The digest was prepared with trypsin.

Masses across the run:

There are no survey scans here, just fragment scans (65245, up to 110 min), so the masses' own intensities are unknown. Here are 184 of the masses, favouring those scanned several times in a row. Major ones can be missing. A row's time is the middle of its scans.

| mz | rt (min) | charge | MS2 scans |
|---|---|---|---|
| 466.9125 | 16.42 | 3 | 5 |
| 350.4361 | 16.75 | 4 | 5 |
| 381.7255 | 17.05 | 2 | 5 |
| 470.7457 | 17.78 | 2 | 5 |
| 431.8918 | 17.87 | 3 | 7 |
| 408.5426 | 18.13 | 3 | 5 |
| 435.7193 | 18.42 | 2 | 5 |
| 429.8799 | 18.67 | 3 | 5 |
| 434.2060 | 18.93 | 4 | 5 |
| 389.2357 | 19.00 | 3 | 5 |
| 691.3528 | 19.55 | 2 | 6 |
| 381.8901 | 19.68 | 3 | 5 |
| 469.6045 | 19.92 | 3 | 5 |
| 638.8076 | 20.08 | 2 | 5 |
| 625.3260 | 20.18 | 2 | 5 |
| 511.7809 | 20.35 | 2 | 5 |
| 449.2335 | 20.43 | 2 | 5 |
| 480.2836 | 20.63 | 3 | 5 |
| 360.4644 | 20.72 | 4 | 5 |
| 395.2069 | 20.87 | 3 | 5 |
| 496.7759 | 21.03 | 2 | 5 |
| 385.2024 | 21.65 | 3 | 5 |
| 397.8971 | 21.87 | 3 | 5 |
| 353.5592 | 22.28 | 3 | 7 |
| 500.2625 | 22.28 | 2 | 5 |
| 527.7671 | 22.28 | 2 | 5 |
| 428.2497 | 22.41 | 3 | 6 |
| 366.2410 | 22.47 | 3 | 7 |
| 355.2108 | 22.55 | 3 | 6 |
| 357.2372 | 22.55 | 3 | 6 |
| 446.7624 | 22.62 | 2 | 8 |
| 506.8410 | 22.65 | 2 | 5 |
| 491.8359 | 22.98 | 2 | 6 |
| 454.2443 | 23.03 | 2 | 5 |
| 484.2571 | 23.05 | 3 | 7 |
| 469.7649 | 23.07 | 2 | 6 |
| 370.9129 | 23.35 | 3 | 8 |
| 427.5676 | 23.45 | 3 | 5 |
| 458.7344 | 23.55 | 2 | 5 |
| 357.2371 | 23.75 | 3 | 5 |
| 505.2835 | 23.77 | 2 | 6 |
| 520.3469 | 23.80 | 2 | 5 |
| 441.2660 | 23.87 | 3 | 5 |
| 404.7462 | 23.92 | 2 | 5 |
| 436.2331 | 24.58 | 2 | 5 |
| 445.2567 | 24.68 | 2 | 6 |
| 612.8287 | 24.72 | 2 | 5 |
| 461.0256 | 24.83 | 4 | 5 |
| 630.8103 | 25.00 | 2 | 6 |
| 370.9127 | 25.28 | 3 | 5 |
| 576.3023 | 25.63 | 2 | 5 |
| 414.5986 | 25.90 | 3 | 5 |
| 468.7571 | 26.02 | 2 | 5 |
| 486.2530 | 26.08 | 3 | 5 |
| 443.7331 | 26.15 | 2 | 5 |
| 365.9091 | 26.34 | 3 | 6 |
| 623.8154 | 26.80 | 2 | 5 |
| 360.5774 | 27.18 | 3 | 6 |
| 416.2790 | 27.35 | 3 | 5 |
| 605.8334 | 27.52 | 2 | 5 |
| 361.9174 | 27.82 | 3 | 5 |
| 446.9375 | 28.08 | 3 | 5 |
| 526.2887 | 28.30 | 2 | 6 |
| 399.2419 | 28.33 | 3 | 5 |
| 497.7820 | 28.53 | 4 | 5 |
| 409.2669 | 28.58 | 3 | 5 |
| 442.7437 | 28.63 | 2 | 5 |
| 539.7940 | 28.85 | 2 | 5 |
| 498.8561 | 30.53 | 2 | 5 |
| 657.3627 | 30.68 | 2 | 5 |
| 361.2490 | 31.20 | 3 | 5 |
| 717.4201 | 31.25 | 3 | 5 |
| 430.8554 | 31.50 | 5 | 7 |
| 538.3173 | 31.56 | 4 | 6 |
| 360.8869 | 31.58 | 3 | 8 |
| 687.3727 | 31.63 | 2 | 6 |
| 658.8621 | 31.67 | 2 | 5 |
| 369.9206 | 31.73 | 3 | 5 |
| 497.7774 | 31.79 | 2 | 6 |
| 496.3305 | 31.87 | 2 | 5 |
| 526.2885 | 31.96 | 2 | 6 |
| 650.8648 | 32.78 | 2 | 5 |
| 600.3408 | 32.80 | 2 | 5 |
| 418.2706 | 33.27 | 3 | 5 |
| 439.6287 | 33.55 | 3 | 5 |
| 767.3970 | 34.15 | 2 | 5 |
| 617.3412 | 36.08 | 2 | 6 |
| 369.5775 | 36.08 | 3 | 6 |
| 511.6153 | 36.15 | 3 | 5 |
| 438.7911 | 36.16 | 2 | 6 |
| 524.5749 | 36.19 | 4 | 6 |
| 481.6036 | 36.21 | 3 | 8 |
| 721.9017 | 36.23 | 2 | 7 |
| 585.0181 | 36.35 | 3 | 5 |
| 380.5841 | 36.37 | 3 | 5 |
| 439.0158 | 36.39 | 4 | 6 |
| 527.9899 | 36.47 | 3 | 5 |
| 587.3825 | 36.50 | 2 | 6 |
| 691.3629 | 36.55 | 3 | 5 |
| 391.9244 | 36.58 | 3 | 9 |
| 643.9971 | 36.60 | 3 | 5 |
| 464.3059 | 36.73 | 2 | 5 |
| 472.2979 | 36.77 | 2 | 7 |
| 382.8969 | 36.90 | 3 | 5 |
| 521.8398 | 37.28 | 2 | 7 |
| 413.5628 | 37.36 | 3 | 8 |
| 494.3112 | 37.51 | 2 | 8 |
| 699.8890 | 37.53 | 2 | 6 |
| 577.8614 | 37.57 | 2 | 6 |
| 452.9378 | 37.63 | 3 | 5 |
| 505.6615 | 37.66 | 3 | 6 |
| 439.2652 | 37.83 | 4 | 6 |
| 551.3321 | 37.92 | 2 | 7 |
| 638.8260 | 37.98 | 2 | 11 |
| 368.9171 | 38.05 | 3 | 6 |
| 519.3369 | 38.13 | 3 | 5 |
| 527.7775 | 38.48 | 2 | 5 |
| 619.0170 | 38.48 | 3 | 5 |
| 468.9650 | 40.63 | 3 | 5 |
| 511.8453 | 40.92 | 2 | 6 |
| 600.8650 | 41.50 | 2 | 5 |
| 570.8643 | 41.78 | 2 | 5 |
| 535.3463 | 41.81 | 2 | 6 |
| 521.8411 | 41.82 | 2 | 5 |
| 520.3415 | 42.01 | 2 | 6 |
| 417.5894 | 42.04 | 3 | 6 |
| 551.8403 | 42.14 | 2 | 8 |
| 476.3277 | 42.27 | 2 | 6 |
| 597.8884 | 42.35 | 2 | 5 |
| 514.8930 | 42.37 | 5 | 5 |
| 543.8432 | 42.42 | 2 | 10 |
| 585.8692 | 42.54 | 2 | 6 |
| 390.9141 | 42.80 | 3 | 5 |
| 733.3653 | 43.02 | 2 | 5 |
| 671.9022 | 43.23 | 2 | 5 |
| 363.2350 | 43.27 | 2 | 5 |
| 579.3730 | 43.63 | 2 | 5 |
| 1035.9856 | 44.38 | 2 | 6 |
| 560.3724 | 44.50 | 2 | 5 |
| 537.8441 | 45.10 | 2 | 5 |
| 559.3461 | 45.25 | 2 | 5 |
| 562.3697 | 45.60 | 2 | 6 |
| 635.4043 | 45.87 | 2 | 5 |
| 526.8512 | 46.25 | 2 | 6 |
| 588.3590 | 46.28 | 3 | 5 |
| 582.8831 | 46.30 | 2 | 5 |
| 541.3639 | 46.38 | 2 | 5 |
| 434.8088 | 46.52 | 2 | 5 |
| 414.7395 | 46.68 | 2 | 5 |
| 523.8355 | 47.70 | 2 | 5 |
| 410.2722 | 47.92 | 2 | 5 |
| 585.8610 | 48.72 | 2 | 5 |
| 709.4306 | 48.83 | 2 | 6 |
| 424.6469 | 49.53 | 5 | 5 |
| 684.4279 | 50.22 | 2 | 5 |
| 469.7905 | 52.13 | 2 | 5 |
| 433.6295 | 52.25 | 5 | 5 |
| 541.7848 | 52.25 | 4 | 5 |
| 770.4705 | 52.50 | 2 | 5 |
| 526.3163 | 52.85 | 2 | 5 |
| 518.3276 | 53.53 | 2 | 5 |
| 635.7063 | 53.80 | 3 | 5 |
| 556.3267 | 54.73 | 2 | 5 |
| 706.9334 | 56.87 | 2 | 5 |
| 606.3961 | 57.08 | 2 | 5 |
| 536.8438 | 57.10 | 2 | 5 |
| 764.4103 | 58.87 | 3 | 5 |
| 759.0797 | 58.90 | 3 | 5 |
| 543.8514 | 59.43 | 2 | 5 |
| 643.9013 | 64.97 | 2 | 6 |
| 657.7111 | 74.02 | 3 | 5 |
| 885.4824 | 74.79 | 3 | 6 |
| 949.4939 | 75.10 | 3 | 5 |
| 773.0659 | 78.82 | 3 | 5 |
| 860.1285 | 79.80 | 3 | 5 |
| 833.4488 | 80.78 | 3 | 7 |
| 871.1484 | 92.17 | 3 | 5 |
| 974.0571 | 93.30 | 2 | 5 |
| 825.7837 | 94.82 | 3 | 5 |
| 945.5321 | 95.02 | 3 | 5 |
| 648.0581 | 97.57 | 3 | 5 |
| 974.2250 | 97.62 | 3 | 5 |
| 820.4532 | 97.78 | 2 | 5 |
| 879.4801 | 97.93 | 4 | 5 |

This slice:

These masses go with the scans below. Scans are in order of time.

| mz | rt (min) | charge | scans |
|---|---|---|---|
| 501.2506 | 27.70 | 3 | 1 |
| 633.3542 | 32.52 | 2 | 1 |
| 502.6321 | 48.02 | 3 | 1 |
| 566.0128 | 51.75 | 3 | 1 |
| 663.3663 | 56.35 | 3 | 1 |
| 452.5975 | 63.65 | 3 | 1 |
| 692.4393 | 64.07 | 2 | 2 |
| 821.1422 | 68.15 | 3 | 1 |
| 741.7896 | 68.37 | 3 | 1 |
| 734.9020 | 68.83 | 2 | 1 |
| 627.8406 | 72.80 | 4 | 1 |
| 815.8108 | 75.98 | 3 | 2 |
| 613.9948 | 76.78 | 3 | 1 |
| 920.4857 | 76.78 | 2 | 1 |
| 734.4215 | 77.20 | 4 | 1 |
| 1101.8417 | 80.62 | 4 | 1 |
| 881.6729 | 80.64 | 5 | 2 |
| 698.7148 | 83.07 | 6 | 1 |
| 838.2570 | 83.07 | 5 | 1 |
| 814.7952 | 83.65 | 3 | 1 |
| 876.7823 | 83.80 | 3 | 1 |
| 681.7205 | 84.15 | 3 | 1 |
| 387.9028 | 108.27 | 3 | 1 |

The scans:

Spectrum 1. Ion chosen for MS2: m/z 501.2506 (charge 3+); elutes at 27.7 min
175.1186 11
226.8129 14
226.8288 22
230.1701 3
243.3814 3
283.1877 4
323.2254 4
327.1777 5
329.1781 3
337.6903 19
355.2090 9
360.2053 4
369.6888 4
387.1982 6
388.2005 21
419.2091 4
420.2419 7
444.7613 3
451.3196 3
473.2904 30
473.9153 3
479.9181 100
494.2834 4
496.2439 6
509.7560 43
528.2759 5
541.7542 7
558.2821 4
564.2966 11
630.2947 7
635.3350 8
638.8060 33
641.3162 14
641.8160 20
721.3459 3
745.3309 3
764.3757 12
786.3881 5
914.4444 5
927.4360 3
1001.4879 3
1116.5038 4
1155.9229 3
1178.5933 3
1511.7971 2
Fragment assignments:
mz,ion
175.12,y1
419.21,y3
369.69,y5^2
541.75,y9^2
420.24,b1
564.30,b3
635.34,b4
764.38,b5
927.44,b6
355.21,y3-CH4SO
558.28,y4-NH3
721.35,y5-NH3
337.69,y5-CH4SO^2
509.76,y9-CH4SO^2
479.92,prec-CH4SO^3
Best match: [TMTpro]-DSGAEYRPM[Oxidation]R
Estimated confidence: very strong, 99%
Runners-up: none close

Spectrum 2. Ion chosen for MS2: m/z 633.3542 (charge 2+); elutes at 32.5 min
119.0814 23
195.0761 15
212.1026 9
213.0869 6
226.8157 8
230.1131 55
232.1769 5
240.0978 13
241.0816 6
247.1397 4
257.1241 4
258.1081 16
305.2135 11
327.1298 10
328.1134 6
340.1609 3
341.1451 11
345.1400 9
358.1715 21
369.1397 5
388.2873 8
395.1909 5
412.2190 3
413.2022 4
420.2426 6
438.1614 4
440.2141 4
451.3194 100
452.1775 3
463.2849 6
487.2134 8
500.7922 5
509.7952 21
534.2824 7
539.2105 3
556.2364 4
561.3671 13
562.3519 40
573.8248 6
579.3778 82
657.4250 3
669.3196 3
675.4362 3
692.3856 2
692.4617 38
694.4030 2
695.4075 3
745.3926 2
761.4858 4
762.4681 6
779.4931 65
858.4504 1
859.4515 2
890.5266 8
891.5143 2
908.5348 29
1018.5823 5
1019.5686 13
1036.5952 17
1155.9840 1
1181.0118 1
Fragment assignments:
mz,ion
451.32,y1
579.38,y2
692.46,y3
779.49,y4
908.53,y5
1036.60,y6
230.11,b2
358.17,b3
487.21,b4
561.37,y2-H2O
562.35,y2-NH3
675.44,y3-NH3
761.49,y4-H2O
762.47,y4-NH3
890.53,y5-H2O
891.51,y5-NH3
1018.58,y6-H2O
1019.57,y6-NH3
509.80,y6-H2O^2
573.82,y7-H2O^2
212.10,b2-H2O
213.09,b2-NH3
340.16,b3-H2O
341.15,b3-NH3
556.24,b5-H2O
669.32,b6-H2O
240.10,int. QE-H2O
257.12,int. QQ
258.11,int. QE
327.13,int. QES-H2O
345.14,int. QES
305.21,intact tag
Best match: TQQESLQK[TMTpro]
Estimated confidence: very strong, 99%
Runners-up: none close

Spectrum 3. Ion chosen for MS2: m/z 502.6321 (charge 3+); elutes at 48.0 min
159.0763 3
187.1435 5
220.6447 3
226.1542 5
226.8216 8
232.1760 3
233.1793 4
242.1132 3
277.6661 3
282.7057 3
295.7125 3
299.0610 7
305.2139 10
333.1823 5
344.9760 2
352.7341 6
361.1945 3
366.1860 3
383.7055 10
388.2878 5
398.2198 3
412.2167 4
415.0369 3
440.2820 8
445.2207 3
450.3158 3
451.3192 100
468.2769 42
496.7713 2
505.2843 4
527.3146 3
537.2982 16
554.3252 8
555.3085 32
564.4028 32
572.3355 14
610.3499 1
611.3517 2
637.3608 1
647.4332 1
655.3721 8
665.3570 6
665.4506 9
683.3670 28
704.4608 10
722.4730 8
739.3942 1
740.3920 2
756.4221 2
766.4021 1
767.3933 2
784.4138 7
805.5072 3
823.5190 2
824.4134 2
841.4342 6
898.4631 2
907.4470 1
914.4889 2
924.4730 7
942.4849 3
Fragment assignments:
mz,ion
451.32,y1
564.40,y2
282.71,y2^2
665.45,y3
722.47,y4
823.52,y5
468.28,b1
555.31,b2
683.37,b3
784.41,b4
841.43,b5
942.48,b6
647.43,y3-H2O
704.46,y4-H2O
352.73,y4-H2O^2
805.51,y5-H2O
537.30,b2-H2O
665.36,b3-H2O
766.40,b4-H2O
767.39,b4-NH3
824.41,b5-NH3
924.47,b6-H2O
440.28,a1
527.31,a2
655.37,a3
756.42,a4
914.49,a6
159.08,int. TG
305.21,intact tag
Best match: [TMTpro]-YSQTGTLK[TMTpro]
Estimated confidence: very strong, 99%
Runners-up: none close

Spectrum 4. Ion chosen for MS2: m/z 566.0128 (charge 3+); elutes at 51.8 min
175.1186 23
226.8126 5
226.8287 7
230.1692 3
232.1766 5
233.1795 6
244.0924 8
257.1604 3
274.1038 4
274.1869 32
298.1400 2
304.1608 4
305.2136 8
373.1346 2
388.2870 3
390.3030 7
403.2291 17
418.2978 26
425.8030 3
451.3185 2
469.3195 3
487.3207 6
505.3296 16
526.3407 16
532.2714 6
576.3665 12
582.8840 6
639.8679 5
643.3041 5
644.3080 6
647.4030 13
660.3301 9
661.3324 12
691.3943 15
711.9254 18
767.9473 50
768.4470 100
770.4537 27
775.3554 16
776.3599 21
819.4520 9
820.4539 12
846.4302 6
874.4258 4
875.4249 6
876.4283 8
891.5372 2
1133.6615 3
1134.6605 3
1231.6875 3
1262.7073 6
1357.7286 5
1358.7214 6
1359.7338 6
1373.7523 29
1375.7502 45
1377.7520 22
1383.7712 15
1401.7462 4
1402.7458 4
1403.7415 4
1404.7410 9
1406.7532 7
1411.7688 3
Fragment assignments:
mz,ion
175.12,y1
274.19,y2
403.23,y3
532.27,y4
846.43,y7
639.87,y8^2
418.30,b1
425.80,b2^2
469.32,b3^2
526.34,b4^2
582.88,b5^2
647.40,b6^2
711.93,b7^2
257.16,y2-NH3
390.30,a1
305.21,intact tag
Best match: [TMTpro]-LK[TMTpro]SNIEEVR
Estimated confidence: very strong, 99%
Runners-up: none close

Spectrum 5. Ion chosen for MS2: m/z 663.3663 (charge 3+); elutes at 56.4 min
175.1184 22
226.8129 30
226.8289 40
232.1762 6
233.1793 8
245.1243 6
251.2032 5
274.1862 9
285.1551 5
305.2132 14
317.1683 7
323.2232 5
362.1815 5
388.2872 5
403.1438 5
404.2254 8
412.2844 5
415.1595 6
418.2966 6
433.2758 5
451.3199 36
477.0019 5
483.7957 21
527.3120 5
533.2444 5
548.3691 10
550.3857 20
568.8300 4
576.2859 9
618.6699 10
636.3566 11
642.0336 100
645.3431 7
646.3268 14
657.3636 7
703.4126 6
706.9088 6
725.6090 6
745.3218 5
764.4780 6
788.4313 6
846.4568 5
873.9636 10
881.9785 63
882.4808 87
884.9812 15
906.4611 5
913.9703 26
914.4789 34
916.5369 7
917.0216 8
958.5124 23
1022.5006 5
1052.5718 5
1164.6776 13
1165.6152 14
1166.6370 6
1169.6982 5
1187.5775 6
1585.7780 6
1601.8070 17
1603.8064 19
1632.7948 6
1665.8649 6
Fragment assignments:
mz,ion
175.12,y1
576.29,y5
788.43,y7
1022.50,y9
483.80,b3^2
527.31,b4^2
657.36,b6^2
706.91,b7^2
245.12,y2-NH3
958.51,y9-CH4SO
1187.58,y11-CH4SO
642.03,prec-CH4SO^3
305.21,intact tag
Best match: [TMTpro]-K[TMTpro]NDSM[Oxidation]LVGWASR
Estimated confidence: strong, 90%
Runners-up: none close

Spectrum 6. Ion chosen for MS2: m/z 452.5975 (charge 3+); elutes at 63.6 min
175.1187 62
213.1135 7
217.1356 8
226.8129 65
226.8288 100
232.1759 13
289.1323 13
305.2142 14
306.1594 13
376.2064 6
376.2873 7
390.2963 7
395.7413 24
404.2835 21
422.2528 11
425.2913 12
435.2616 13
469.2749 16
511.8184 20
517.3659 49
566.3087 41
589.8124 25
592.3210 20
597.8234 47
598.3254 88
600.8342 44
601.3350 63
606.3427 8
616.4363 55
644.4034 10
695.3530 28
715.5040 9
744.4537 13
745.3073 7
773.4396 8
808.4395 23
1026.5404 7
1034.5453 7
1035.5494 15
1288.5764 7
Fragment assignments:
mz,ion
175.12,y1
306.16,y2
566.31,y4
695.35,y5
808.44,y6
395.74,b4^2
469.27,b5^2
289.13,y2-NH3
644.40,b3-NH3
773.44,b4-NH3
305.21,intact tag
Best match: [TMTpro]-SRLEFLMR
Estimated confidence: very strong, 99%
Runners-up: none close

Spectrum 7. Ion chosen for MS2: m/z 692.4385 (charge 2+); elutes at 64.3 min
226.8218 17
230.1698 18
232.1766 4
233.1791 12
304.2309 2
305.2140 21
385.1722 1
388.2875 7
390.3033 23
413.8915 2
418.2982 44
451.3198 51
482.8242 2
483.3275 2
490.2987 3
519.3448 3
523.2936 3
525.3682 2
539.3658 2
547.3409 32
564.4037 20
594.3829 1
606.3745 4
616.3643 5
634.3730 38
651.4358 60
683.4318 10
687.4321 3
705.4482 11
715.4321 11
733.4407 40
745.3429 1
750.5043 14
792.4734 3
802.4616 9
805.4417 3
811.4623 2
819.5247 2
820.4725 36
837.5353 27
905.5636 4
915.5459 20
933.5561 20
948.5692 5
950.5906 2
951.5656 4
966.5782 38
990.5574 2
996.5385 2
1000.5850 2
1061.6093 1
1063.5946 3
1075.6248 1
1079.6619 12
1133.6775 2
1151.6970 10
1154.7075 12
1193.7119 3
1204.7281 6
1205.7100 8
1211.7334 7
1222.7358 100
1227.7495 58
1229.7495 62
Fragment assignments:
mz,ion
451.32,y1
564.40,y2
651.44,y3
750.50,y4
837.54,y5
966.58,y6
418.30,b1
547.34,b2
634.37,b3
733.44,b4
820.47,b5
933.56,b6
819.52,y5-H2O
948.57,y6-H2O
616.36,b3-H2O
715.43,b4-H2O
802.46,b5-H2O
915.55,b6-H2O
390.30,a1
519.34,a2
606.37,a3
705.45,a4
792.47,a5
905.56,a6
683.43,prec-H2O^2
305.21,intact tag
Best match: [TMTpro]-IESVSLK[TMTpro]
Estimated confidence: very strong, 99%
Runners-up: none close

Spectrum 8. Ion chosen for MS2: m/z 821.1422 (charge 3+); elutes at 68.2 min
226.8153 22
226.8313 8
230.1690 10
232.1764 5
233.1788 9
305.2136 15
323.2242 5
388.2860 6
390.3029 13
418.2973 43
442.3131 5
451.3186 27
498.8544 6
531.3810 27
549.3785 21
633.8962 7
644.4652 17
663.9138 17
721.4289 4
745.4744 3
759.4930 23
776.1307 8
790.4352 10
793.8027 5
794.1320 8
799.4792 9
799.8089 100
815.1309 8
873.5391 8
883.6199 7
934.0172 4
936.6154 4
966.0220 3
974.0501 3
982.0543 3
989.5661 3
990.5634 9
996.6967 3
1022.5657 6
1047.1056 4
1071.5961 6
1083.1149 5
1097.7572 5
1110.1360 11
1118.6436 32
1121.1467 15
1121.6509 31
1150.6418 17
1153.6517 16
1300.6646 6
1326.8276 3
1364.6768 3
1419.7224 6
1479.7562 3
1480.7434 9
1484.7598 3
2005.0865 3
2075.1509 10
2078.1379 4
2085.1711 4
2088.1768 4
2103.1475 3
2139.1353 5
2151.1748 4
Fragment assignments:
mz,ion
451.32,y1
883.62,y2
442.31,y2^2
996.70,y3
498.85,y3^2
1097.76,y4
549.38,y4^2
1326.83,y6
663.91,y6^2
721.43,y7^2
966.02,y11^2
1022.57,y12^2
418.30,b1
531.38,b2
644.47,b3
759.49,b4
873.54,b5
1364.68,b9
934.02,y11-CH4SO^2
990.56,y12-CH4SO^2
1071.60,b7-CH4SO
1300.66,b9-CH4SO
390.30,a1
799.81,prec-CH4SO^3
815.13,prec-H2O^3
305.21,intact tag
Best match: [TMTpro]-ILLDNM[Oxidation]DNDTLK[TMTpro]K[TMTpro]
Estimated confidence: very strong, 99%
Runners-up: none close

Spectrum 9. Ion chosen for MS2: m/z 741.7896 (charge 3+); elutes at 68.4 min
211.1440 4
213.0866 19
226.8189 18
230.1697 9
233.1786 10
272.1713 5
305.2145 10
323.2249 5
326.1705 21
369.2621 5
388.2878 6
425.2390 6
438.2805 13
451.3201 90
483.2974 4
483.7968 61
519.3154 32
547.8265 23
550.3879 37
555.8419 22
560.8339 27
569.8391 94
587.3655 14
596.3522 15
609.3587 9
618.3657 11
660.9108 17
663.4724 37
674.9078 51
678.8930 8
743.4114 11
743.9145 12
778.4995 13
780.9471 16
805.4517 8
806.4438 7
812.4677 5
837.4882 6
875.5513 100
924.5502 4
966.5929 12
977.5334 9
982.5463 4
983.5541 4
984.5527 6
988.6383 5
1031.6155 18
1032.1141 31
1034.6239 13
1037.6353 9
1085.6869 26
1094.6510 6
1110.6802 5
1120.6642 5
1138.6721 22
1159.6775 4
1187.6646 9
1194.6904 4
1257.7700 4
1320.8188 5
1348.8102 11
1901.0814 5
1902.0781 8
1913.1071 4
Fragment assignments:
mz,ion
451.32,y1
550.39,y2
663.47,y3
778.50,y4
875.55,y5
438.28,y5^2
988.64,y6
1085.69,y7
1257.77,y9
369.26,b1^2
966.59,b3
483.80,b3^2
519.32,b4^2
1138.67,b5
569.84,b5^2
618.37,b6^2
1348.81,b7
674.91,b7^2
780.95,b9^2
837.49,b10^2
1120.66,b5-H2O
560.83,b5-H2O^2
609.36,b6-H2O^2
1110.68,a5
1320.82,a7
211.14,int. PL
213.09,int. PD
326.17,int. LPD
425.24,int. PDLV
305.21,intact tag
Best match: [TMTpro]-K[TMTpro]NDATPLPDLVK[TMTpro]
Estimated confidence: very strong, 99%
Runners-up: none close

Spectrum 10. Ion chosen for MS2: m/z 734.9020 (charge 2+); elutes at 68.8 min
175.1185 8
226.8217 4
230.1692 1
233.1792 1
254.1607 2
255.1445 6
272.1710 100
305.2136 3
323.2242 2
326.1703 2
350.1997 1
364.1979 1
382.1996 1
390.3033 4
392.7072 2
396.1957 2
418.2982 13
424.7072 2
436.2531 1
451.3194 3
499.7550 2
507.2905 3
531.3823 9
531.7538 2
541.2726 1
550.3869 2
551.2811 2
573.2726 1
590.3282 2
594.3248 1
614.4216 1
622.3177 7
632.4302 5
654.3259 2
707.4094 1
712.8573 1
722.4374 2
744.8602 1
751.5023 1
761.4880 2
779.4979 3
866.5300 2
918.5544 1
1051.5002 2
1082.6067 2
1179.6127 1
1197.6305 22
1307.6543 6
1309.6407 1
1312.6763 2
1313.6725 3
Fragment assignments:
mz,ion
175.12,y1
272.17,y2
1051.50,y9
418.30,b1
531.38,b2
632.43,b3
779.50,b4
866.53,b5
1082.61,b7
1197.63,b8
254.16,y2-H2O
255.14,y2-NH3
614.42,b3-H2O
761.49,b4-H2O
1179.61,b8-H2O
390.30,a1
751.50,a4
305.21,intact tag
Best match: [TMTpro]-ILTFSSEDPR
Estimated confidence: moderate, 75%
Runners-up: [TMTpro]-LLTFSSEDPR (very weak, 20%)
I/L variants: identical fragment masses.

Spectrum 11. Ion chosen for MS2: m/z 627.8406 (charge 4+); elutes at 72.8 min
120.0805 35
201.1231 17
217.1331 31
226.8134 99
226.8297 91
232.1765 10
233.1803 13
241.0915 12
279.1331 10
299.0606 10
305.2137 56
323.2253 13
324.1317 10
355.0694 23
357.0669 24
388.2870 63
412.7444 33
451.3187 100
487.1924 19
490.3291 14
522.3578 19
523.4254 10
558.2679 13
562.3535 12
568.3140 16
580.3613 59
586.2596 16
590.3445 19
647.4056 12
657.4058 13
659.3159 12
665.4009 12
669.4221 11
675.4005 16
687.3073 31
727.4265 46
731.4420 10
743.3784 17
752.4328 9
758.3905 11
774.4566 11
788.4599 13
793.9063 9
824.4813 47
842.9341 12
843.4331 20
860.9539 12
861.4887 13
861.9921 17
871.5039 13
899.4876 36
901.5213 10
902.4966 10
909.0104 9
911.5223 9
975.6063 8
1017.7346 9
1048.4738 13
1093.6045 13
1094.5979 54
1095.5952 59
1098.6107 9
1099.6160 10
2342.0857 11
Fragment assignments:
mz,ion
451.32,y1
580.36,y2
727.43,y3
824.48,y4
412.74,y4^2
657.41,y6^2
788.46,y8^2
861.99,y9^2
911.52,y10^2
201.12,b2
687.31,b6
1048.47,b9
842.93,b12^2
562.35,y2-H2O
659.32,a6
324.13,int. GEH
487.19,int. YGEH
120.08,imm F
305.21,intact tag
843.43,b12^2 isotope
Best match: VTYGEHVFDFGK[TMTpro]PFEK[TMTpro]
Estimated confidence: very strong, 99%
Runners-up: none close

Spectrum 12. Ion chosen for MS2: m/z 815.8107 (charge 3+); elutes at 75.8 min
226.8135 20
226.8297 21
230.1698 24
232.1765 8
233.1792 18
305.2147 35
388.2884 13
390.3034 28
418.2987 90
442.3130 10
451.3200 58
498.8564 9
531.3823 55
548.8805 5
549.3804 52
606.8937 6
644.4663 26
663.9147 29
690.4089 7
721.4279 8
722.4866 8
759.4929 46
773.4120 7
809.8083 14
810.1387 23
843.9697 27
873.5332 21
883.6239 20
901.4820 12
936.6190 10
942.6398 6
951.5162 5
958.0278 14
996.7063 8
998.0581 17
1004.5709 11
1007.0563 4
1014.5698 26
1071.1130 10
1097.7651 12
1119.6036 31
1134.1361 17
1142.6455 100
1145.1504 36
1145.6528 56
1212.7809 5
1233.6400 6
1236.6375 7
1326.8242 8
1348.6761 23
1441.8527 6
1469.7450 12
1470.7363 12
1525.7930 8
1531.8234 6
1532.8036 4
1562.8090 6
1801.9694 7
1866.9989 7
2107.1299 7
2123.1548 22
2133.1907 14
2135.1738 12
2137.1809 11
Compared with scan 8, the neutral mass is about 15.99 Da lighter. Shared peaks include that scan's y2, y2^2, y3, y3^2, y4^2, y6, y6^2 and y7^2. Shifted by that mass, divided by the ion's charge: scan 8's b9 to 1348.68, y11^2 to 958.03, y12^2 to 1014.57.
Fragment assignments:
mz,ion
451.32,y1
883.62,y2
442.31,y2^2
996.71,y3
498.86,y3^2
549.38,y4^2
1212.78,y5
606.89,y5^2
1326.82,y6
663.91,y6^2
1441.85,y7
721.43,y7^2
843.97,y9^2
1801.97,y10
901.48,y10^2
958.03,y11^2
1014.57,y12^2
418.30,b1
531.38,b2
644.47,b3
759.49,b4
873.53,b5
1004.57,b6
1119.60,b7
1233.64,b8
1348.68,b9
1562.81,b11
998.06,b12^2
390.30,a1
809.81,prec-H2O^3
810.14,prec-NH3^3
305.21,intact tag
Best match: [TMTpro]-ILLDNMDNDTLK[TMTpro]K[TMTpro]
Estimated confidence: very strong, 99%
Runners-up: none close

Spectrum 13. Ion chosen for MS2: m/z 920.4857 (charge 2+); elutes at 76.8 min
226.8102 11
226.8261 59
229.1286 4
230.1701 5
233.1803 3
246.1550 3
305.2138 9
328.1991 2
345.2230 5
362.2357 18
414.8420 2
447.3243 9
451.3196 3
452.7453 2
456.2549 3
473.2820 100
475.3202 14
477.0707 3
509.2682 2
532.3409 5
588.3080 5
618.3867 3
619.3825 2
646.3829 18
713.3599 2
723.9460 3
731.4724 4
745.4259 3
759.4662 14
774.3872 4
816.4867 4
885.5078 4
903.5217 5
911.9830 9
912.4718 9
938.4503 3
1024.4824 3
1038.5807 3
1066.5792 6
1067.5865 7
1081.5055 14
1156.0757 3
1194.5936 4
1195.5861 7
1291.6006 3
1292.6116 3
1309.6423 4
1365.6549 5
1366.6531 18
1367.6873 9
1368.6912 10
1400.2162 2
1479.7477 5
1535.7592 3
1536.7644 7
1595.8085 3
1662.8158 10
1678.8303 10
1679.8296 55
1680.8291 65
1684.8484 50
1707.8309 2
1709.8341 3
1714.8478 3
Fragment assignments:
mz,ion
246.16,y2
345.22,y3
473.28,y5
588.31,y6
774.39,y7
1024.48,y9
1081.51,y10
1194.59,y11
1365.65,y13
362.24,b1
475.32,b2
532.34,b3
646.38,b4
759.47,b5
816.49,b6
903.52,b7
1066.58,b8
1367.69,b10
229.13,y2-NH3
328.20,y3-NH3
456.25,y5-NH3
1291.60,y12-NH3
885.51,b7-H2O
447.32,a2
618.39,a4
731.47,a5
305.21,intact tag
1067.59,b8 isotope
1292.61,y12-NH3 isotope
1368.69,b10 isotope
Best match: [TMTpro]-GIGNIGSYWDGAVAR
Estimated confidence: very strong, 99%
Runners-up: none close

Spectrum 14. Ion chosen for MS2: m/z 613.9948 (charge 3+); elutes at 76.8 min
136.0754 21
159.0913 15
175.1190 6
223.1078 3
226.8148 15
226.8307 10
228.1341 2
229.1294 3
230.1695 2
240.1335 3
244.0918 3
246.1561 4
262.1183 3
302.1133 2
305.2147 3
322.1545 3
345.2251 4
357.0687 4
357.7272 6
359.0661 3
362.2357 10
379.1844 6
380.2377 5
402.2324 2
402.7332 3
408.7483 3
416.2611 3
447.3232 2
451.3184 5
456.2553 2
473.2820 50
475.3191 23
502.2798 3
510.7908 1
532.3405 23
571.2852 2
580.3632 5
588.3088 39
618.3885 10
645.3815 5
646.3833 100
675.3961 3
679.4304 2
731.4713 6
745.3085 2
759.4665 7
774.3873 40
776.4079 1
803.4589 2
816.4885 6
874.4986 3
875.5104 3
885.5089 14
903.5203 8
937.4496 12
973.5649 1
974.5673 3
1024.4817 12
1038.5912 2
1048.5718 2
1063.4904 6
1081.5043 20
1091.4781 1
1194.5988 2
The same neutral mass as scan 13, in a different charge state and at about the same time. Recurring here: scan 13's y2, y3, y5, y6, y7, y9, y10 and y11.
Fragment assignments:
mz,ion
175.12,y1
246.16,y2
345.23,y3
416.26,y4
473.28,y5
588.31,y6
774.39,y7
937.45,y8
1024.48,y9
1081.50,y10
1194.60,y11
362.24,b1
475.32,b2
532.34,b3
646.38,b4
759.47,b5
816.49,b6
903.52,b7
229.13,y2-NH3
456.26,y5-NH3
571.29,y6-NH3
379.18,y7-NH3^2
1063.49,y10-H2O
885.51,b7-H2O
1048.57,b8-H2O
447.32,a2
618.39,a4
731.47,a5
228.13,int. NI
244.09,int. DGA
302.11,int. WD
136.08,imm Y
159.09,imm W
305.21,intact tag
Best match: [TMTpro]-GIGNIGSYWDGAVAR
Estimated confidence: very strong, 99%
Runners-up: none close

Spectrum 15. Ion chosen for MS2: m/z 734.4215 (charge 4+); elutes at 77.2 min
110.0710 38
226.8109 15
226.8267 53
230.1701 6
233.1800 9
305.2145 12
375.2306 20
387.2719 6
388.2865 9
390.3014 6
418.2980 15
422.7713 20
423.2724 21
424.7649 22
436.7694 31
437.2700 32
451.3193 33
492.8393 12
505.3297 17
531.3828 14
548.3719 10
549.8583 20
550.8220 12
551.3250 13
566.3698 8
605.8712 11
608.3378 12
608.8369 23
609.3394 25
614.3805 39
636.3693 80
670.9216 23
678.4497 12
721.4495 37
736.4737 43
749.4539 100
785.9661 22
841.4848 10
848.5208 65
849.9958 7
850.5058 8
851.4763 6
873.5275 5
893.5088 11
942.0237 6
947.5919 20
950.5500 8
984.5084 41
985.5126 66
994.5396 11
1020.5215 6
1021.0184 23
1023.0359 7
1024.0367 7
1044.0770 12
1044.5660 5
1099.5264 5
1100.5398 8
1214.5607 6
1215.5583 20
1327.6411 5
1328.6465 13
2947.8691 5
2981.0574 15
Fragment assignments:
mz,ion
451.32,y1
492.84,y3^2
549.86,y4^2
614.38,y5^2
670.92,y6^2
721.45,y7^2
785.97,y8^2
850.00,y9^2
893.51,y10^2
994.54,y12^2
1044.08,y13^2
608.34,y16^4
505.33,b2
636.37,b3
749.45,b4
848.52,b5
947.59,b6
605.87,y5-NH3^2
841.48,y9-NH3^2
942.02,y11-H2O^2
305.21,intact tag
Best match: [TMTpro]-TVMIVVSDSQETIENTK[TMTpro]K[TMTpro]
Estimated confidence: very strong, 99%
Runners-up: none close

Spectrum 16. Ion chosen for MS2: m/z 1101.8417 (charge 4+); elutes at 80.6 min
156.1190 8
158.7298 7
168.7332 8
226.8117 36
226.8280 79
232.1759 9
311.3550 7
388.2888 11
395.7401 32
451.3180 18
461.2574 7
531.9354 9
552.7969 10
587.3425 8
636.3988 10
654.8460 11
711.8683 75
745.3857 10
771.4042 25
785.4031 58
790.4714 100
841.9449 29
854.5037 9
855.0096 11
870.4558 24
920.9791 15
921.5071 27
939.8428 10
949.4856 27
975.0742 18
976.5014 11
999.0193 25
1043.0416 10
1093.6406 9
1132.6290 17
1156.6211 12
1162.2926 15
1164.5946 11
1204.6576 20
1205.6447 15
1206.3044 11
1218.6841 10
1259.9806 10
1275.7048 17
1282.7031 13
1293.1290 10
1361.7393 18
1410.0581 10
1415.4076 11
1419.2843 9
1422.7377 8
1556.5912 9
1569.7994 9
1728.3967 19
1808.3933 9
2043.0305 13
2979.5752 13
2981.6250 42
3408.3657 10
Fragment assignments:
mz,ion
451.32,y1
636.40,y3
790.47,y5
395.74,y5^2
921.51,y6
461.26,y6^2
1218.68,y9
1275.70,y10
854.50,y11^2
975.07,y14^2
1132.63,y17^2
1204.66,y19^2
1282.70,y21^2
1361.74,y23^2
552.80,b7^2
654.85,b9^2
1422.74,b10
711.87,b10^2
1569.80,b11
785.40,b11^2
841.94,b12^2
870.46,b13^2
920.98,b14^2
949.49,b15^2
999.02,b16^2
855.01,y11^2 isotope
Best match: [TMTpro]-NRELSAEGFNFIGTGVSGGEEGALK[TMTpro]GPSIMPGGQK[TMTpro]
Estimated confidence: very strong, 99%
Runners-up: none close

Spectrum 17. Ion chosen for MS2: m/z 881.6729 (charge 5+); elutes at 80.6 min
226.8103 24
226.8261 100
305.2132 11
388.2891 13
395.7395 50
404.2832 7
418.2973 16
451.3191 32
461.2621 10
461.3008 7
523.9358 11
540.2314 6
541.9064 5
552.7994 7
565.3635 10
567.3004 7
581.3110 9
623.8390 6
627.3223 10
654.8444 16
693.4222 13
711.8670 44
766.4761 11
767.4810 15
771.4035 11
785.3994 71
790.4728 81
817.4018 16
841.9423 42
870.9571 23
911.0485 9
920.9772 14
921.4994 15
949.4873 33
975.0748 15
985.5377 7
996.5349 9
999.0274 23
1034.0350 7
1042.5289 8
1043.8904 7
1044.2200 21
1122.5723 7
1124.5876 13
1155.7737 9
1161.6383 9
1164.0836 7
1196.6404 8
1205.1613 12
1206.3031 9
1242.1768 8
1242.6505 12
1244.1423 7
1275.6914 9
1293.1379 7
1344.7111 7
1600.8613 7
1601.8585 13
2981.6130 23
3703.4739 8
The same neutral mass as scan 16, in a different charge state and at about the same time. Recurring here: scan 16's b15^2, b16^2, y1, y5, y5^2, y6^2, y10 and y14^2.
Fragment assignments:
mz,ion
451.32,y1
693.42,y4
790.47,y5
395.74,y5^2
461.26,y6^2
1275.69,y10
911.05,y12^2
975.07,y14^2
552.80,b7^2
581.31,b8^2
654.84,b9^2
711.87,b10^2
785.40,b11^2
841.94,b12^2
920.98,b14^2
949.49,b15^2
999.03,b16^2
1042.53,b17^2
1164.08,b20^2
1043.89,b25^3
1034.04,b17-NH3^2
305.21,intact tag
1044.22,b25^3 isotope
Best match: [TMTpro]-NRELSAEGFNFIGTGVSGGEEGALK[TMTpro]GPSIMPGGQK[TMTpro]
Estimated confidence: very strong, 99%
Runners-up: none close

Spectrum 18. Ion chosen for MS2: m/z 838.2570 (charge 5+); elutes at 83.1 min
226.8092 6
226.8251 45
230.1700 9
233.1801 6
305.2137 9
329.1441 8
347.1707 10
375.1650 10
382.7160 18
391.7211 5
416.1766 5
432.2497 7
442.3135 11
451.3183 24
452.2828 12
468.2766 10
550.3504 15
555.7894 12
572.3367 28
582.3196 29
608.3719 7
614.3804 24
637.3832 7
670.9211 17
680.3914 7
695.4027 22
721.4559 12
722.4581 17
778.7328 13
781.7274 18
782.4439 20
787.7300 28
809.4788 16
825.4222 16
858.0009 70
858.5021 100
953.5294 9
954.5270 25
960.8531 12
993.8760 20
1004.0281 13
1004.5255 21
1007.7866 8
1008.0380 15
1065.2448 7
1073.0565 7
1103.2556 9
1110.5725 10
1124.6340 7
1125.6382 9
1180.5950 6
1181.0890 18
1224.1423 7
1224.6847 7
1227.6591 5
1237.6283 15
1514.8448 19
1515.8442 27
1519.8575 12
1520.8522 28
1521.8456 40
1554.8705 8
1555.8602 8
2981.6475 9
Fragment assignments:
mz,ion
451.32,y1
442.31,y2^2
550.35,y4^2
614.38,y5^2
670.92,y6^2
809.48,y9^2
858.00,y10^2
572.34,y10^3
468.28,b1
582.32,b2
695.40,b3
1110.57,b7
1004.03,b15^2
1180.60,b18^2
329.14,int. VND
375.17,int. PGGY
416.18,int. SVND
305.21,intact tag
858.50,y10^2 isotope
1004.53,b15^2 isotope
Best match: [TMTpro]-YNISVNDVVDAIRNEHSELPGGYIQTDK[TMTpro]K[TMTpro]
Estimated confidence: very strong, 99%
Runners-up: none close

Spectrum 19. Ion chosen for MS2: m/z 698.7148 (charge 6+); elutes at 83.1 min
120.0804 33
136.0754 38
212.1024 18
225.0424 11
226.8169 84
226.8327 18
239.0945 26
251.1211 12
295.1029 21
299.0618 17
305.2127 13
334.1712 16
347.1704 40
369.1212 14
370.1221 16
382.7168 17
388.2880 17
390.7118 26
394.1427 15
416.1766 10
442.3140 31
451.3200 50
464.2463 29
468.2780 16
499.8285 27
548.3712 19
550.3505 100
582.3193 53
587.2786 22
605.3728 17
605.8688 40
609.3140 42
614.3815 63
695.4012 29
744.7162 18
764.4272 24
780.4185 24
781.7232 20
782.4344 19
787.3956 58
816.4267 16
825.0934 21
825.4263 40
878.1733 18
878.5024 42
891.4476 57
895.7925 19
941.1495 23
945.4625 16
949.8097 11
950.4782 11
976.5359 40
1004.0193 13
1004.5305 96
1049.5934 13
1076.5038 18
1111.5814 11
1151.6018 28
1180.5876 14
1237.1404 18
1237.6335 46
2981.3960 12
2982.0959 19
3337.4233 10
Same neutral mass as scan 18, in a different charge state and at about the same time. Shared peaks include scan 18's b2, b3, b15^2, b18^2, y1, y2^2, y4^2 and y5^2.
Fragment assignments:
mz,ion
451.32,y1
442.31,y2^2
499.83,y3^2
550.35,y4^2
614.38,y5^2
468.28,b1
582.32,b2
695.40,b3
782.43,b4
1004.02,b15^2
1180.59,b18^2
787.40,b18^3
1237.14,b19^2
825.09,b19^3
949.81,b23^3
605.37,y5-H2O^2
605.87,y5-NH3^2
764.43,b4-H2O
212.10,int. PGG
416.18,int. SVND
136.08,imm Y
305.21,intact tag
825.43,b19^3 isotope
1237.63,b19^2 isotope
Best match: [TMTpro]-YNISVNDVVDAIRNEHSELPGGYIQTDK[TMTpro]K[TMTpro]
Estimated confidence: strong, 90%
Runners-up: none close

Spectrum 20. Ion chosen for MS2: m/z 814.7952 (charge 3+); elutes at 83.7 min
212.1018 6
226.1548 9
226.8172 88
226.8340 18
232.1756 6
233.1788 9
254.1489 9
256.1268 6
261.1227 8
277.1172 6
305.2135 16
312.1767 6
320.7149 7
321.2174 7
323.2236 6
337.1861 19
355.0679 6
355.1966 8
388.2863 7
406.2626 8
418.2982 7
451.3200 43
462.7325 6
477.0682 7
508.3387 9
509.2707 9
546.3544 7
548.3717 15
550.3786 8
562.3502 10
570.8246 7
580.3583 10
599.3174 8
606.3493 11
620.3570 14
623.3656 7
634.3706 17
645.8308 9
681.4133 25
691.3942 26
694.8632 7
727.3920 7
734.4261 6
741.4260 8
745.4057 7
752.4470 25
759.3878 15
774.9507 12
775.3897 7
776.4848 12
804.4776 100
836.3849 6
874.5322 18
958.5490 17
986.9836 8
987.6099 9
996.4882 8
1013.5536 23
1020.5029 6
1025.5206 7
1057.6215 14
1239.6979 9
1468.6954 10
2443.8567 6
Fragment assignments:
mz,ion
451.32,y1
580.36,y2
681.41,y3
752.45,y4
1013.55,y6
406.26,b1
634.37,b3
691.39,b4
804.48,b5
958.55,b7
1057.62,b8
562.35,y2-H2O
776.48,a5
254.15,int. PGV
355.20,int. PGVT
305.21,intact tag
Best match: [TMTpro]-TLN[Deamidated]GLPGVTATVNFATEK[TMTpro]
Estimated confidence: very strong, 98%
Runners-up: none close

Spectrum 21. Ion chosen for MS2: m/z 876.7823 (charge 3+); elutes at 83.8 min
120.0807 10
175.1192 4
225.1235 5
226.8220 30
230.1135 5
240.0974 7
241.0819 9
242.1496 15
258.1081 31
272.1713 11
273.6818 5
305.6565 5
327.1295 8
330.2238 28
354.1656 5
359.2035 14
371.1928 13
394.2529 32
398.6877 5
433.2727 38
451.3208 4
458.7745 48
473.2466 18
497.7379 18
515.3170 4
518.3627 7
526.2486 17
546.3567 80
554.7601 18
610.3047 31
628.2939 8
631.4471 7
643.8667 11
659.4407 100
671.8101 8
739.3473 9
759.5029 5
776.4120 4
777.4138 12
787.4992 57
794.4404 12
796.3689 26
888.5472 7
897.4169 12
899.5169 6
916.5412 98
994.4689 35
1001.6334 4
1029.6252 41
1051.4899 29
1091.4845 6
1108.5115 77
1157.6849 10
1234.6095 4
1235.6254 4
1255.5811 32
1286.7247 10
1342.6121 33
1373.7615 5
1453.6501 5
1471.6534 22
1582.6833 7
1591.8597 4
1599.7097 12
Fragment assignments:
mz,ion
175.12,y1
272.17,y2
359.20,y3
473.25,y4
610.30,y5
305.66,y5^2
739.35,y6
796.37,y7
398.69,y7^2
897.42,y8
994.47,y9
497.74,y9^2
1051.49,y10
526.25,y10^2
1108.51,y11
554.76,y11^2
1255.58,y12
628.29,y12^2
1342.61,y13
671.81,y13^2
1471.65,y14
1599.71,y15
433.27,b1
546.36,b2
659.44,b3
787.50,b4
916.54,b5
1029.63,b6
1157.68,b7
1286.72,b8
1373.76,b9
1091.48,y11-NH3
1453.65,y14-H2O
1582.68,y15-NH3
899.52,b5-NH3
518.36,a2
631.45,a3
759.50,a4
888.55,a5
1001.63,a6
230.11,int. QE-CO
240.10,int. QE-H2O
242.15,int. LQ
258.11,int. QE
371.19,int. LQE
120.08,imm F
Best match: [TMTpro]-QLLQELQESFGGPTGEHNSPR
Estimated confidence: very strong, 99%
Runners-up: none close

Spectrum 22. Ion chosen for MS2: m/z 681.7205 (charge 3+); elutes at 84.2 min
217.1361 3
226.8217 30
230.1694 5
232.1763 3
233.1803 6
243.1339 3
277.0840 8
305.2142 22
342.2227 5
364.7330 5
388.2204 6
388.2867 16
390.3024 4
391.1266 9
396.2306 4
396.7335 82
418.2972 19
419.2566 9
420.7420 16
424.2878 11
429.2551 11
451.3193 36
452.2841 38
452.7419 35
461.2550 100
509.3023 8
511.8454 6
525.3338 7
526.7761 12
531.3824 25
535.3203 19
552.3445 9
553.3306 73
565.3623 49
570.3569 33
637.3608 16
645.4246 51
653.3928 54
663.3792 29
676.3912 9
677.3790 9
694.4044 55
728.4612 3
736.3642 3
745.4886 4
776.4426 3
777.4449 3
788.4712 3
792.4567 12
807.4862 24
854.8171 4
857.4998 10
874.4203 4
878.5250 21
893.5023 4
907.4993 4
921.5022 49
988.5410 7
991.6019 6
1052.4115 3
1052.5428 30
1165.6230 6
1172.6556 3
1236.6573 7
Fragment assignments:
mz,ion
451.32,y1
565.36,y2
694.40,y3
807.49,y4
878.53,y5
991.60,y6
418.30,b1
531.38,b2
645.42,b3
792.46,b4
921.50,b5
1052.54,b6
1165.62,b7
1236.66,b8
676.39,y3-H2O
677.38,y3-NH3
728.46,b4-CH4SO
857.50,b5-CH4SO
988.54,b6-CH4SO
390.30,a1
893.50,a5
391.13,int. NM[Oxidation]E
429.26,int. MLAI
305.21,intact tag
Best match: [TMTpro]-LLNM[Oxidation]EMLAIENK[TMTpro]
Estimated confidence: very strong, 99%
Runners-up: none close

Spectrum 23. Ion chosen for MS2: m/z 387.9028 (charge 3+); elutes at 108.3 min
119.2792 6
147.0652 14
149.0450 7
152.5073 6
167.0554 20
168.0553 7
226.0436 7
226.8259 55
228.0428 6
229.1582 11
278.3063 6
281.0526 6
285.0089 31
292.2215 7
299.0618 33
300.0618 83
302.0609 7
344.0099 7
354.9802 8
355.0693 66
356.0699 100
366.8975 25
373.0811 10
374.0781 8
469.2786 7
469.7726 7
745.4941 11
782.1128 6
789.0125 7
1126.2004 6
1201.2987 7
Fragment assignments: no ion series assigned
Best match: not identified

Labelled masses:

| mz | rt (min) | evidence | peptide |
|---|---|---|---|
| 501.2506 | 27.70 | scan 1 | [TMTpro]-DSGAEYRPM[Oxidation]R |
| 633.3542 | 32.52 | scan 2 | TQQESLQK[TMTpro] |
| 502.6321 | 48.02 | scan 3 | [TMTpro]-YSQTGTLK[TMTpro] |
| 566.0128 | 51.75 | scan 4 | [TMTpro]-LK[TMTpro]SNIEEVR |
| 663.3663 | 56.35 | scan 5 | [TMTpro]-K[TMTpro]NDSM[Oxidation]LVGWASR |
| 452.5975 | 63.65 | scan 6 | [TMTpro]-SRLEFLMR |
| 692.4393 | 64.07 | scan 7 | [TMTpro]-IESVSLK[TMTpro] |
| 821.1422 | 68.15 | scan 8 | [TMTpro]-ILLDNM[Oxidation]DNDTLK[TMTpro]K[TMTpro] |
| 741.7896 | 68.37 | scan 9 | [TMTpro]-K[TMTpro]NDATPLPDLVK[TMTpro] |
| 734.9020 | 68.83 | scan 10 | [TMTpro]-ILTFSSEDPR (I or L uncertain) |
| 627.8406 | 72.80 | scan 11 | VTYGEHVFDFGK[TMTpro]PFEK[TMTpro] |
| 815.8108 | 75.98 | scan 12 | [TMTpro]-ILLDNMDNDTLK[TMTpro]K[TMTpro] |
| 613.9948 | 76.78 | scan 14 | [TMTpro]-GIGNIGSYWDGAVAR |
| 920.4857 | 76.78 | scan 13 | [TMTpro]-GIGNIGSYWDGAVAR |
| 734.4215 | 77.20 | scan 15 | [TMTpro]-TVMIVVSDSQETIENTK[TMTpro]K[TMTpro] |
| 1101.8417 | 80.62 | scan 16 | [TMTpro]-NRELSAEGFNFIGTGVSGGEEGALK[TMTpro]GPSIMPGGQK[TMTpro] |
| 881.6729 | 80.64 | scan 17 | [TMTpro]-NRELSAEGFNFIGTGVSGGEEGALK[TMTpro]GPSIMPGGQK[TMTpro] |
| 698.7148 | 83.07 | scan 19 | [TMTpro]-YNISVNDVVDAIRNEHSELPGGYIQTDK[TMTpro]K[TMTpro] |
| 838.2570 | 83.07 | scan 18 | [TMTpro]-YNISVNDVVDAIRNEHSELPGGYIQTDK[TMTpro]K[TMTpro] |
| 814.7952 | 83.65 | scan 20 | [TMTpro]-TLN[Deamidated]GLPGVTATVNFATEK[TMTpro] |
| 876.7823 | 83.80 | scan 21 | [TMTpro]-QLLQELQESFGGPTGEHNSPR |
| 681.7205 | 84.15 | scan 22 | [TMTpro]-LLNM[Oxidation]EMLAIENK[TMTpro] |
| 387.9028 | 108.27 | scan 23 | unassigned |